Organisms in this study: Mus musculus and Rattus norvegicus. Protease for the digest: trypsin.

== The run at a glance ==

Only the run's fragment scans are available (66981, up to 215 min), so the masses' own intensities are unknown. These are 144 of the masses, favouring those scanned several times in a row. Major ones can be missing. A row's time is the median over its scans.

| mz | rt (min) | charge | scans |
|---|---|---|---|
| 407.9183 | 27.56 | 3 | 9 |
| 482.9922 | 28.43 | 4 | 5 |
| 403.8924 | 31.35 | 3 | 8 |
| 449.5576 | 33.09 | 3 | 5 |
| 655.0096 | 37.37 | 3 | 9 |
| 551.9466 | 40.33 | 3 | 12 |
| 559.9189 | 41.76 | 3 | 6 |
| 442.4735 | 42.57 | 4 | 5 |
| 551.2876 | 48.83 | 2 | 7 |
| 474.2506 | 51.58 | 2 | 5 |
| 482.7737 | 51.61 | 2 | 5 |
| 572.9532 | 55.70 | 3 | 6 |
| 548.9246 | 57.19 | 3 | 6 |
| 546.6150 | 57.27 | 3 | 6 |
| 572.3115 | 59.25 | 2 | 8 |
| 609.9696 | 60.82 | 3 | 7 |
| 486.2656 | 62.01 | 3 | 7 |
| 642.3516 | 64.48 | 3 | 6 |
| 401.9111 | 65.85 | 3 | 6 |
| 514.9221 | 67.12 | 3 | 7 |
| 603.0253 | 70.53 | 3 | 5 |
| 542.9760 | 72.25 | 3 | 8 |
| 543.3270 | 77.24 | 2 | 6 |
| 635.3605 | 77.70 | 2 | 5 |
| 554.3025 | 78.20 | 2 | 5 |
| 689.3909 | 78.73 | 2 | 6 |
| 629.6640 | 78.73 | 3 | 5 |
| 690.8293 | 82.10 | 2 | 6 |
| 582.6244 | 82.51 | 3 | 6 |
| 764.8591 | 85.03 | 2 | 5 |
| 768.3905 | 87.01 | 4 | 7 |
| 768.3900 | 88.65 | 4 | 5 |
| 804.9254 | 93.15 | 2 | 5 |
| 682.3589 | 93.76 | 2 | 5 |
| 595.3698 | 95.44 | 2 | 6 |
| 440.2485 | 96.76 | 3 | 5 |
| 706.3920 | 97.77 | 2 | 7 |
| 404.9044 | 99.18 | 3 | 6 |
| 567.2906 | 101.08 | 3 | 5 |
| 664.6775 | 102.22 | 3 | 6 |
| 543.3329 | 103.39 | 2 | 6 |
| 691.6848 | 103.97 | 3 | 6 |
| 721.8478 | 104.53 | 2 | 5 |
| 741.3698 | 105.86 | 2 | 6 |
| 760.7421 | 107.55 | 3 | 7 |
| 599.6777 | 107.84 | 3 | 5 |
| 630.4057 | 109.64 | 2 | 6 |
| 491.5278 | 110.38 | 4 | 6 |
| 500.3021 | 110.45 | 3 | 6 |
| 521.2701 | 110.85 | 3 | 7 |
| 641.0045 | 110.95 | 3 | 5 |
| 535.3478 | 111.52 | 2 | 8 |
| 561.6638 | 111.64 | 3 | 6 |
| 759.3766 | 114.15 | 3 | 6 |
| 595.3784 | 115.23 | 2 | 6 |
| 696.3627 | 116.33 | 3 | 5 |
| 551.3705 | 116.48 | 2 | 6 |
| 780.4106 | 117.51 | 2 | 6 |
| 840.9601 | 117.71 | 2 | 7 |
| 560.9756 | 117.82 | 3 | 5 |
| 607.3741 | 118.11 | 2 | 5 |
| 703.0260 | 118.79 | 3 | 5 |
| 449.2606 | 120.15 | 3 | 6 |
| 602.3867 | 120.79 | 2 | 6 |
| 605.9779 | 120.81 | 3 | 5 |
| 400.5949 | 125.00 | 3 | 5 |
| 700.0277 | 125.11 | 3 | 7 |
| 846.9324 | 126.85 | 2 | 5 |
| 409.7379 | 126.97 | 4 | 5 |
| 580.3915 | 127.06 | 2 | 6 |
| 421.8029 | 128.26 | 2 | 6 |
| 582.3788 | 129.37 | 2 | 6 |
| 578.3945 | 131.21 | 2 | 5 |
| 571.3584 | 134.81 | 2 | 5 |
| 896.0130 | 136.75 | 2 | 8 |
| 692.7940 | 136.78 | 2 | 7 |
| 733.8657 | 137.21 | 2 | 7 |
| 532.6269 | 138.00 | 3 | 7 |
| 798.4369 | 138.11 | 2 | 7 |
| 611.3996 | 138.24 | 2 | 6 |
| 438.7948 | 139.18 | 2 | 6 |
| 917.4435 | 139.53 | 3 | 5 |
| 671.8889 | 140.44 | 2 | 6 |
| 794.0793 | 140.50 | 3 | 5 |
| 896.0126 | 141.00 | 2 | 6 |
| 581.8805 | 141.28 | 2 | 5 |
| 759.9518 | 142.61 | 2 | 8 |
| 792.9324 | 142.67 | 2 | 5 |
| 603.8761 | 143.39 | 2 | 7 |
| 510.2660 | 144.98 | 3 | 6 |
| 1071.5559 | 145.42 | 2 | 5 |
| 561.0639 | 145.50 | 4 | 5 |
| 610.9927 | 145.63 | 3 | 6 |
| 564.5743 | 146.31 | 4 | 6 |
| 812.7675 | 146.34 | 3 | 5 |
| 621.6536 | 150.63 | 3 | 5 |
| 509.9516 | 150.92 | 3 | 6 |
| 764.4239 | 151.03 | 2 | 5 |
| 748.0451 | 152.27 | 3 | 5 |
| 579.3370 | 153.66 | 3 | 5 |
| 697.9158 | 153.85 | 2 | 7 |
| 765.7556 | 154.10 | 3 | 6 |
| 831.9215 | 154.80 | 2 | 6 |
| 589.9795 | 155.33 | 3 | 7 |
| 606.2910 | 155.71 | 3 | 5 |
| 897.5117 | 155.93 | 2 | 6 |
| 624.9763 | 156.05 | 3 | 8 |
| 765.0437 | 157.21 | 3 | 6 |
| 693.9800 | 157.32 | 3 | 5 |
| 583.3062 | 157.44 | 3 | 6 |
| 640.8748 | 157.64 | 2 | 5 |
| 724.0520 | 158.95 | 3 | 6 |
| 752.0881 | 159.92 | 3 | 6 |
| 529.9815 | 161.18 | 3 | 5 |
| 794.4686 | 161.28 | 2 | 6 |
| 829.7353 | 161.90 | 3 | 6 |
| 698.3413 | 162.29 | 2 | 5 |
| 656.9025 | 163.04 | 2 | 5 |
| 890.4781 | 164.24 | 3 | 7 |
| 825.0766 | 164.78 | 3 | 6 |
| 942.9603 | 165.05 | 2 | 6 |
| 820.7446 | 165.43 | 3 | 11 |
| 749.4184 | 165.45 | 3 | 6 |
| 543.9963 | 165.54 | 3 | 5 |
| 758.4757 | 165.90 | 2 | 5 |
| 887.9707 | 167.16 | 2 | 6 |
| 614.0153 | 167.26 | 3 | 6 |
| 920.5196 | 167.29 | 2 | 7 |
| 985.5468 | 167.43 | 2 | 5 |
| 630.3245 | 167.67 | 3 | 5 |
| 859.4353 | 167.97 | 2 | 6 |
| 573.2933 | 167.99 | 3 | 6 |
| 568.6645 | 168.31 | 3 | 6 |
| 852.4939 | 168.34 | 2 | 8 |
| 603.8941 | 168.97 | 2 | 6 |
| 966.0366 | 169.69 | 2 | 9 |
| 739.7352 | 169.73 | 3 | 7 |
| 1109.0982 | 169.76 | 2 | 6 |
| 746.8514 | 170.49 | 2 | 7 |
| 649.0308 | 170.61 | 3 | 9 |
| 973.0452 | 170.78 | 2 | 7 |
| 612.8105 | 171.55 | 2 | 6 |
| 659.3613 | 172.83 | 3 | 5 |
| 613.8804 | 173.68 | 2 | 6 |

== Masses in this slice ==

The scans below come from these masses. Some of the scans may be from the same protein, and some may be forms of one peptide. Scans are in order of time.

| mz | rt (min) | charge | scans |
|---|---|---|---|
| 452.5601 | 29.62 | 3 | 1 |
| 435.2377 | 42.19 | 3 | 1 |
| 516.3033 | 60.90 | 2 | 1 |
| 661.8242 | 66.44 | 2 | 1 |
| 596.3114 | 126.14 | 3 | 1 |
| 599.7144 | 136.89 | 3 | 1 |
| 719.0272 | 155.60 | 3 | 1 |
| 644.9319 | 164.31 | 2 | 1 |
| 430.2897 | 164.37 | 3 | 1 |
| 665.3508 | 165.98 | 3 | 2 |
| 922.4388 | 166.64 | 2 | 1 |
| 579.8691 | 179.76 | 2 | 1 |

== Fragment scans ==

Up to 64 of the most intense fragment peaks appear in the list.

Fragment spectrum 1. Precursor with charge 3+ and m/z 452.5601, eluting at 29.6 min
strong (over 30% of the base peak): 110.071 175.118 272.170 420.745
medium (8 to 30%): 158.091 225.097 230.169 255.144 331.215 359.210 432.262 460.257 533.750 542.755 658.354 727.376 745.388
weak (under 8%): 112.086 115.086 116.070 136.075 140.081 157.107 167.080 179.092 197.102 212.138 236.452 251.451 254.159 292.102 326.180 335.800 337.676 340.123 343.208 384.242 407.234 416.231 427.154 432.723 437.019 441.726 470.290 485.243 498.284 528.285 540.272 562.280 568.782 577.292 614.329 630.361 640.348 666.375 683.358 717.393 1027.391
Potential peptides:
1. [+229.1629]-ETPTSHSDPR: 0.99
Fragment matches: 110.071 (imm H) | 112.086 (imm R-NH3) | 157.107 (y(1)-H2O) | 158.091 (y(1)-NH3) | 175.118 (y(1)) | 197.102 (int. SH-CO) | 225.097 (int. SH) | 230.169 (intact tag) | 254.159 (y(2)-H2O) | 255.144 (y(2)-NH3) | 272.170 (y(2)) | 331.215 (a(1)) | 340.123 (int. HSD) | 359.210 (b(1)) | 427.154 (int. SHSD) | 432.262 (a(2)) | 432.723 (b(6)-H2O²⁺) | 441.726 (b(6)²⁺) | 460.257 (b(2)) | 485.243 (b(7)²⁺) | 533.750 (b(8)-H2O²⁺) | 542.755 (b(8)²⁺) | 630.361 (a(4)) | 640.348 (b(4)-H2O) | 658.354 (b(4)) | 717.393 (a(5)) | 727.376 (b(5)-H2O) | 745.388 (b(5))

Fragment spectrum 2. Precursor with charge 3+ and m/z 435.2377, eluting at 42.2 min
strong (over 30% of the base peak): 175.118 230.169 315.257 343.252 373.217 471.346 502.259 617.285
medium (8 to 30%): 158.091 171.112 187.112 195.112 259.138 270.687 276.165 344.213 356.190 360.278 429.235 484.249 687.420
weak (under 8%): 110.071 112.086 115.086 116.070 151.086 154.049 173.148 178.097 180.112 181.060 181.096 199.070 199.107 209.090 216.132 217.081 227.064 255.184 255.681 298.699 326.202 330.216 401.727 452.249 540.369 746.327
Potential peptides:
1. LK[+229.1629]SEDEPTR: 0.99
Fragment matches: 112.086 (imm R-NH3) | 158.091 (y(1)-NH3) | 171.112 (int. PT-CO) | 175.118 (y(1)) | 181.096 (int. PT-H2O) | 187.112 (y(3)²⁺) | 199.070 (int. SE-H2O) | 199.107 (int. PT) | 217.081 (int. SE) | 230.169 (intact tag) | 259.138 (y(2)-NH3) | 270.687 (b(3)-H2O²⁺) | 276.165 (y(2)) | 344.213 (b(4)²⁺) | 356.190 (y(3)-NH3) | 373.217 (y(3)) | 401.727 (b(5)²⁺) | 429.235 (precursor-H2O³⁺) | 471.346 (b(2)) | 484.249 (y(4)-H2O) | 502.259 (y(4)) | 540.369 (b(3)-H2O) | 617.285 (y(5)) | 687.420 (b(4)) | 746.327 (y(6))

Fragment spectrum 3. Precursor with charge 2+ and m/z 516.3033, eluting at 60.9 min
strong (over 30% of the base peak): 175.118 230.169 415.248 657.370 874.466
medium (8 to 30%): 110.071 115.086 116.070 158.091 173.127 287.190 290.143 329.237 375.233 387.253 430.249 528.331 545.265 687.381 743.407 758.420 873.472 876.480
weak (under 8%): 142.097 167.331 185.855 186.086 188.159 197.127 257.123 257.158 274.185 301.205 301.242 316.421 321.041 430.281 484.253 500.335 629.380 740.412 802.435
Potential peptides:
1. [+229.1629]-GQIETVR: 0.75
2. [+229.1629]-GQEITVR: 0.05
More than one sequence is compatible with the scan.
Fragment matches under the best match: 158.091 (y(1)-NH3) | 175.118 (y(1)) | 230.169 (intact tag) | 257.158 (y(2)-NH3) | 274.185 (y(2)) | 287.190 (b(1)) | 375.233 (y(3)) | 387.253 (a(2)) | 415.248 (b(2)) | 500.335 (a(3)) | 528.331 (b(3)) | 629.380 (a(4)) | 657.370 (b(4)) | 740.412 (b(5)-H2O) | 758.420 (b(5))

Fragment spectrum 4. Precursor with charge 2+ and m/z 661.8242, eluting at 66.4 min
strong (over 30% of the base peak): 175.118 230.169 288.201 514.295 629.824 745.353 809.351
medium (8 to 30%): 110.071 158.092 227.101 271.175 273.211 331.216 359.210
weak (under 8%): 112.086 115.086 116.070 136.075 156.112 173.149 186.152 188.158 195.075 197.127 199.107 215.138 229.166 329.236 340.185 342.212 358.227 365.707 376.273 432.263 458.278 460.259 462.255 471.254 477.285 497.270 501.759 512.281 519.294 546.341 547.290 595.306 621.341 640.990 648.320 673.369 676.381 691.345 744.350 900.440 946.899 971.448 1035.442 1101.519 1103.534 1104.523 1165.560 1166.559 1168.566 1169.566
Potential peptides:
1. [+229.1629]-ETSM[+15.9949]DPELR: 0.99
Fragment matches: 112.086 (imm R-NH3) | 158.092 (y(1)-NH3) | 175.118 (y(1)) | 199.107 (int. PE-CO) | 227.101 (int. PE) | 230.169 (intact tag) | 271.175 (y(2)-NH3) | 288.201 (y(2)) | 331.216 (a(1)) | 340.185 (int. PEL) | 359.210 (b(1)) | 432.263 (a(2)) | 460.259 (b(2)) | 497.270 (y(4)-NH3) | 514.295 (y(4)) | 519.294 (a(3)) | 547.290 (b(3)) | 629.824 (precursor-CH4SO²⁺) | 745.353 (b(5)-CH4SO) | 809.351 (b(5)) | 900.440 (y(8)-CH4SO) | 971.448 (b(7)-CH4SO) | 1035.442 (b(7))

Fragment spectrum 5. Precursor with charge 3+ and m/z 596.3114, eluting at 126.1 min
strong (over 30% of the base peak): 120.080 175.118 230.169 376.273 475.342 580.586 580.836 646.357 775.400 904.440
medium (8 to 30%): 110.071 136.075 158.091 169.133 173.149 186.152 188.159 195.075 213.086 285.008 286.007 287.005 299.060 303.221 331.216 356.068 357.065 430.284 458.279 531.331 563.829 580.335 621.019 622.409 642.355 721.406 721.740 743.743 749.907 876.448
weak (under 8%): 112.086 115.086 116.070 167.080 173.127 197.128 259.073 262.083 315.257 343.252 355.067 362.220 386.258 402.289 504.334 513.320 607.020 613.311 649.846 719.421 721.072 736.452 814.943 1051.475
Potential peptides:
1. [+229.1629]-TVTDEEM[+15.9949]NFVK[+229.1629]: 0.99
Fragment matches: 120.080 (imm F) | 230.169 (intact tag) | 262.083 (int. M[+15.9949]N) | 303.221 (a(1)) | 331.216 (b(1)) | 376.273 (y(1)) | 402.289 (a(2)) | 430.284 (b(2)) | 475.342 (y(2)) | 513.320 (b(3)-H2O) | 531.331 (b(3)) | 622.409 (y(3)) | 646.357 (b(4)) | 719.421 (y(4)-NH3) | 736.452 (y(4)) | 775.400 (b(5)) | 876.448 (a(6)) | 904.440 (b(6)) | 1051.475 (b(7))

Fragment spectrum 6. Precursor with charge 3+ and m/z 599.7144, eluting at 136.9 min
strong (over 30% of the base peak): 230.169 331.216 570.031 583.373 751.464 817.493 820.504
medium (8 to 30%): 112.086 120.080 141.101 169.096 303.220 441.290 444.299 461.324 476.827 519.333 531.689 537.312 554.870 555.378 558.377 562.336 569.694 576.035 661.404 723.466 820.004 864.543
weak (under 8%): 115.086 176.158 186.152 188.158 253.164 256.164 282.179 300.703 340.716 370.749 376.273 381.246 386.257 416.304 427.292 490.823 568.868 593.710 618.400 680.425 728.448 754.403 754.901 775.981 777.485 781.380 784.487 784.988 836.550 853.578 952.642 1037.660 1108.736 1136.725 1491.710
Potential peptides:
1. [+229.1629]-TLRPALVGVVK[+229.1629]DA: 0.99
Fragment matches: 112.086 (imm R-NH3) | 230.169 (intact tag) | 256.164 (int. VGV) | 282.179 (int. PAL) | 300.703 (b(3)²⁺) | 303.220 (a(1)) | 331.216 (b(1)) | 340.716 (b(4)-NH3²⁺) | 381.246 (int. PALV) | 416.304 (a(2)) | 441.290 (b(6)²⁺) | 444.299 (b(2)) | 490.823 (b(7)²⁺) | 519.333 (b(8)²⁺) | 562.336 (y(3)) | 568.868 (b(9)²⁺) | 583.373 (b(3)-NH3) | 593.710 (precursor-H2O³⁺) | 618.400 (b(10)²⁺) | 661.404 (y(4)) | 680.425 (b(4)-NH3) | 751.464 (b(5)-NH3) | 817.493 (y(6)) | 864.543 (b(6)-NH3) | 1037.660 (b(8)) | 1108.736 (a(9)) | 1136.725 (b(9))

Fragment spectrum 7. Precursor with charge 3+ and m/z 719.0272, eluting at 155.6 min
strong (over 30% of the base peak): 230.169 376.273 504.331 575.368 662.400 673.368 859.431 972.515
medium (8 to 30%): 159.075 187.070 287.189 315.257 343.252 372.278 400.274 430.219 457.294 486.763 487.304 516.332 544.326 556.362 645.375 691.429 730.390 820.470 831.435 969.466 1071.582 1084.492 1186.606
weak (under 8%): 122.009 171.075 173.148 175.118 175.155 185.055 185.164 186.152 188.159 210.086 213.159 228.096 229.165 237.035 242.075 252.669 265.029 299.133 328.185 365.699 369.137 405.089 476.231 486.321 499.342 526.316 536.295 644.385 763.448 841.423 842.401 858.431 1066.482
Potential peptides:
1. [+229.1629]-LNSEGELVDC[+45.9877]GTSAQK[+229.1629]: 0.99
Fragment matches: 159.075 (int. GT) | 185.164 (int. LV-CO) | 187.070 (int. EG) | 213.159 (int. LV) | 230.169 (intact tag) | 237.035 (int. DC[+45.9877]-CO) | 252.669 (y(2)²⁺) | 265.029 (int. DC[+45.9877]) | 315.257 (a(1)) | 328.185 (int. LVD) | 343.252 (b(1)) | 376.273 (y(1)) | 457.294 (b(2)) | 476.231 (y(7)-H2O²⁺) | 486.321 (y(2)-H2O) | 487.304 (y(2)-NH3) | 504.331 (y(2)) | 516.332 (a(3)) | 526.316 (b(3)-H2O) | 544.326 (b(3)) | 575.368 (y(3)) | 644.385 (y(4)-H2O) | 645.375 (y(4)-NH3) | 662.400 (y(4)) | 673.368 (b(4)) | 730.390 (b(5)) | 763.448 (y(5)) | 820.470 (y(6)) | 831.435 (a(6)) | 841.423 (b(6)-H2O) | 842.401 (b(6)-NH3) | 859.431 (b(6)) | 969.466 (y(7)) | 972.515 (b(7)) | 1066.482 (y(8)-H2O) | 1071.582 (b(8)) | 1084.492 (y(8)) | 1186.606 (b(9))

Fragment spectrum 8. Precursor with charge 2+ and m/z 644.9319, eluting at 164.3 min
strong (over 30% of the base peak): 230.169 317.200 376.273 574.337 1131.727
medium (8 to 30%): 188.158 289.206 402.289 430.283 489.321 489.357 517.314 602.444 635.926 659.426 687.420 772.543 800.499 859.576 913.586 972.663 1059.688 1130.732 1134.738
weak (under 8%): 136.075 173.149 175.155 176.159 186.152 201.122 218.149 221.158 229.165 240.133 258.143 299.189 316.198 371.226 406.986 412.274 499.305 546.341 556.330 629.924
Potential peptides:
1. [+229.1629]-SLSGLILK[+229.1629]: 0.99
Fragment matches: 201.122 (int. LS) | 230.169 (intact tag) | 240.133 (int. LSG-H2O) | 258.143 (int. LSG) | 289.206 (a(1)) | 317.200 (b(1)) | 371.226 (int. LSGL) | 376.273 (y(1)) | 402.289 (a(2)) | 412.274 (b(2)-H2O) | 430.283 (b(2)) | 489.321 (a(3)) | 489.357 (y(2)) | 499.305 (b(3)-H2O) | 517.314 (b(3)) | 546.341 (a(4)) | 556.330 (b(4)-H2O) | 574.337 (b(4)) | 602.444 (y(3)) | 635.926 (precursor-H2O²⁺) | 659.426 (a(5)) | 687.420 (b(5)) | 772.543 (y(5)) | 800.499 (b(6)) | 859.576 (y(6)) | 913.586 (b(7)) | 972.663 (y(7))

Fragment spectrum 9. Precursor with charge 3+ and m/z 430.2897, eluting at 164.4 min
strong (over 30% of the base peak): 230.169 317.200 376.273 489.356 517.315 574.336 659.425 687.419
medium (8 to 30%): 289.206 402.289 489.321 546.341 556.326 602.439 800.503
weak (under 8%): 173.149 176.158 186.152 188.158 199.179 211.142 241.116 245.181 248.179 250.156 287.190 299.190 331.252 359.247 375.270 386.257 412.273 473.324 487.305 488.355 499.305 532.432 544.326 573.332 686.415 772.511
Same neutral mass as scan 8, at another charge and at about the same time. The peaks in common include scan 8's b(1), b(3), b(4), b(5), b(6), y(1), y(2) and y(3).
Potential peptides:
1. [+229.1629]-SLSGLILK[+229.1629]: 0.99
Fragment matches: 230.169 (intact tag) | 245.181 (y(2)²⁺) | 289.206 (a(1)) | 317.200 (b(1)) | 359.247 (y(1)-NH3) | 376.273 (y(1)) | 402.289 (a(2)) | 412.273 (b(2)-H2O) | 489.321 (a(3)) | 489.356 (y(2)) | 499.305 (b(3)-H2O) | 517.315 (b(3)) | 546.341 (a(4)) | 556.326 (b(4)-H2O) | 574.336 (b(4)) | 602.439 (y(3)) | 659.425 (a(5)) | 687.419 (b(5)) | 772.511 (a(6)) | 800.503 (b(6))

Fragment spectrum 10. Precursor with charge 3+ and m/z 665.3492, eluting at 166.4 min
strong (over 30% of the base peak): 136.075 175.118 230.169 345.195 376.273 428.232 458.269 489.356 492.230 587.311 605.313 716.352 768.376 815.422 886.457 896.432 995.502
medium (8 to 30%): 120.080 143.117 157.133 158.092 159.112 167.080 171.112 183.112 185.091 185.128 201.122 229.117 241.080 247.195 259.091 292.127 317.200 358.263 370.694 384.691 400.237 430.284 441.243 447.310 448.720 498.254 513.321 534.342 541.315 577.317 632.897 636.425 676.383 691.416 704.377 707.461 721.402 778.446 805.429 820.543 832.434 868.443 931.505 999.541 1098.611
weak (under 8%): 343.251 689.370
Potential peptides:
1. [+229.1629]-DM[+15.9949]LYQVLAVEEPSVR: 0.99
Fragment matches: 136.075 (imm Y) | 143.117 (int. AV-CO) | 157.133 (int. LA-CO) | 158.092 (y(1)-NH3) | 167.080 (int. PS-H2O) | 171.112 (int. AV) | 175.118 (y(1)) | 185.091 (int. PS) | 185.128 (int. LA) | 201.122 (int. VE-CO) | 229.117 (int. VE) | 230.169 (intact tag) | 241.080 (int. EE-H2O) | 259.091 (int. EE) | 292.127 (int. YQ) | 317.200 (a(1)) | 345.195 (b(1)) | 428.232 (b(2)-CH4SO) | 441.243 (y(4)-NH3) | 458.269 (y(4)) | 492.230 (b(2)) | 541.315 (b(3)-CH4SO) | 577.317 (a(3)) | 587.311 (y(5)) | 605.313 (b(3)) | 704.377 (b(4)-CH4SO) | 716.352 (y(6)) | 768.376 (b(4)) | 815.422 (y(7)) | 832.434 (b(5)-CH4SO) | 868.443 (y(8)-H2O) | 886.457 (y(8)) | 896.432 (b(5)) | 931.505 (b(6)-CH4SO) | 995.502 (b(6)) | 999.541 (y(9)) | 1098.611 (y(10))

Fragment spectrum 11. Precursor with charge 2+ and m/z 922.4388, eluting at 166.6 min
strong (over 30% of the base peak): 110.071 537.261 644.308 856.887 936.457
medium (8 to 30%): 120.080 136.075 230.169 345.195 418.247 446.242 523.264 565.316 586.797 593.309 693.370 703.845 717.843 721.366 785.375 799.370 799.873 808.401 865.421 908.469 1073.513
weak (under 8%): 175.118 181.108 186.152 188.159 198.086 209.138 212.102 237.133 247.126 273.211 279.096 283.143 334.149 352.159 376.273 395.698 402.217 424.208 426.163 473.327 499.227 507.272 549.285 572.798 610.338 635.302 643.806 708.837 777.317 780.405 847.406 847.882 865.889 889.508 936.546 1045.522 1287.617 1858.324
Potential peptides:
1. [+229.1629]-DTFQSGAHVDFYDI: 0.99
Fragment matches: 110.071 (imm H) | 120.080 (imm F) | 136.075 (imm Y) | 209.138 (int. HV-CO) | 230.169 (intact tag) | 237.133 (int. HV) | 247.126 (y(2)) | 279.096 (int. YD) | 345.195 (b(1)) | 352.159 (int. HVD) | 418.247 (a(2)) | 426.163 (int. DFY) | 446.242 (b(2)) | 499.227 (int. HVDF) | 537.261 (b(8)²⁺) | 565.316 (a(3)) | 586.797 (b(9)²⁺) | 593.309 (b(3)) | 635.302 (b(10)-H2O²⁺) | 644.308 (b(10)²⁺) | 693.370 (a(4)) | 708.837 (b(11)-H2O²⁺) | 717.843 (b(11)²⁺) | 721.366 (b(4)) | 780.405 (a(5)) | 799.370 (b(12)²⁺) | 799.873 (b(12)²⁺ 13C) | 808.401 (b(5)) | 847.406 (b(6)-H2O) | 847.882 (b(13)-H2O²⁺) | 856.887 (b(13)²⁺) | 865.421 (b(6)) | 936.457 (b(7)) | 1045.522 (a(8)) | 1073.513 (b(8)) | 1287.617 (b(10))

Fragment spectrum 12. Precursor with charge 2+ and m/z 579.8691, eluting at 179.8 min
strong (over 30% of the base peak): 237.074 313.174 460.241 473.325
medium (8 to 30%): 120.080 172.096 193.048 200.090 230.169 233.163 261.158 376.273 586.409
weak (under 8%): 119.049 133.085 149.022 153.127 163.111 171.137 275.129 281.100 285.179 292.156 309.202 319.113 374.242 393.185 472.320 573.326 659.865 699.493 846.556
Potential peptides: not identified

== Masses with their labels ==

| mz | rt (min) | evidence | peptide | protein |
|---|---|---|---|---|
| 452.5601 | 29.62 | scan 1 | [+229.1629]-ETPTSHSDPR | Usp28 |
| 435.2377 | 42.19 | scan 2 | LK[+229.1629]SEDEPTR | Tnpo1 (or a close relative) |
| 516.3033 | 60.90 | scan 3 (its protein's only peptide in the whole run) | [+229.1629]-GQIETVR (uncertain) | Hmgn3, if the peptide is right (rests on one peptide) |
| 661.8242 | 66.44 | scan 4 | [+229.1629]-ETSM[+15.9949]DPELR | Spr |
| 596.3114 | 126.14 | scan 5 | [+229.1629]-TVTDEEM[+15.9949]NFVK[+229.1629] | Usp28 |
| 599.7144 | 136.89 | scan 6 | [+229.1629]-TLRPALVGVVK[+229.1629]DA | Grpel1 |
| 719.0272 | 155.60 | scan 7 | [+229.1629]-LNSEGELVDC[+45.9877]GTSAQK[+229.1629] | Spr |
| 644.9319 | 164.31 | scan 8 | [+229.1629]-SLSGLILK[+229.1629] | Tnpo1 (or a close relative) |
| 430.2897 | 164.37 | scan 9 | [+229.1629]-SLSGLILK[+229.1629] | Tnpo1 (or a close relative) |
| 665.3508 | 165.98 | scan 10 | [+229.1629]-DM[+15.9949]LYQVLAVEEPSVR | Spr |
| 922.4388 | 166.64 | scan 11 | [+229.1629]-DTFQSGAHVDFYDI | Spr |
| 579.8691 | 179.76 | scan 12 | unassigned | - |

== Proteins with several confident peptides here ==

- Scans 1 and 5: 2 peptides of Ubiquitin carboxyl-terminal hydrolase 28 (Usp28, D3ZJ96, Rattus norvegicus). These scans cover residues 538-548 and 821-830 of its 1083 residues.
- Scans 2, 8 and 9: 2 peptides of Transportin-1 (Tnpo1, Q8BFY9, Mus musculus). These scans cover residues 65-81 of its 898 residues. Each could also come from a close relative.
- Scans 4, 7, 10 and 11: 4 peptides of Sepiapterin reductase (Spr, P18297, Rattus norvegicus). These scans cover residues 179-193, 212-220, 226-241 and 249-262 of its 262 residues.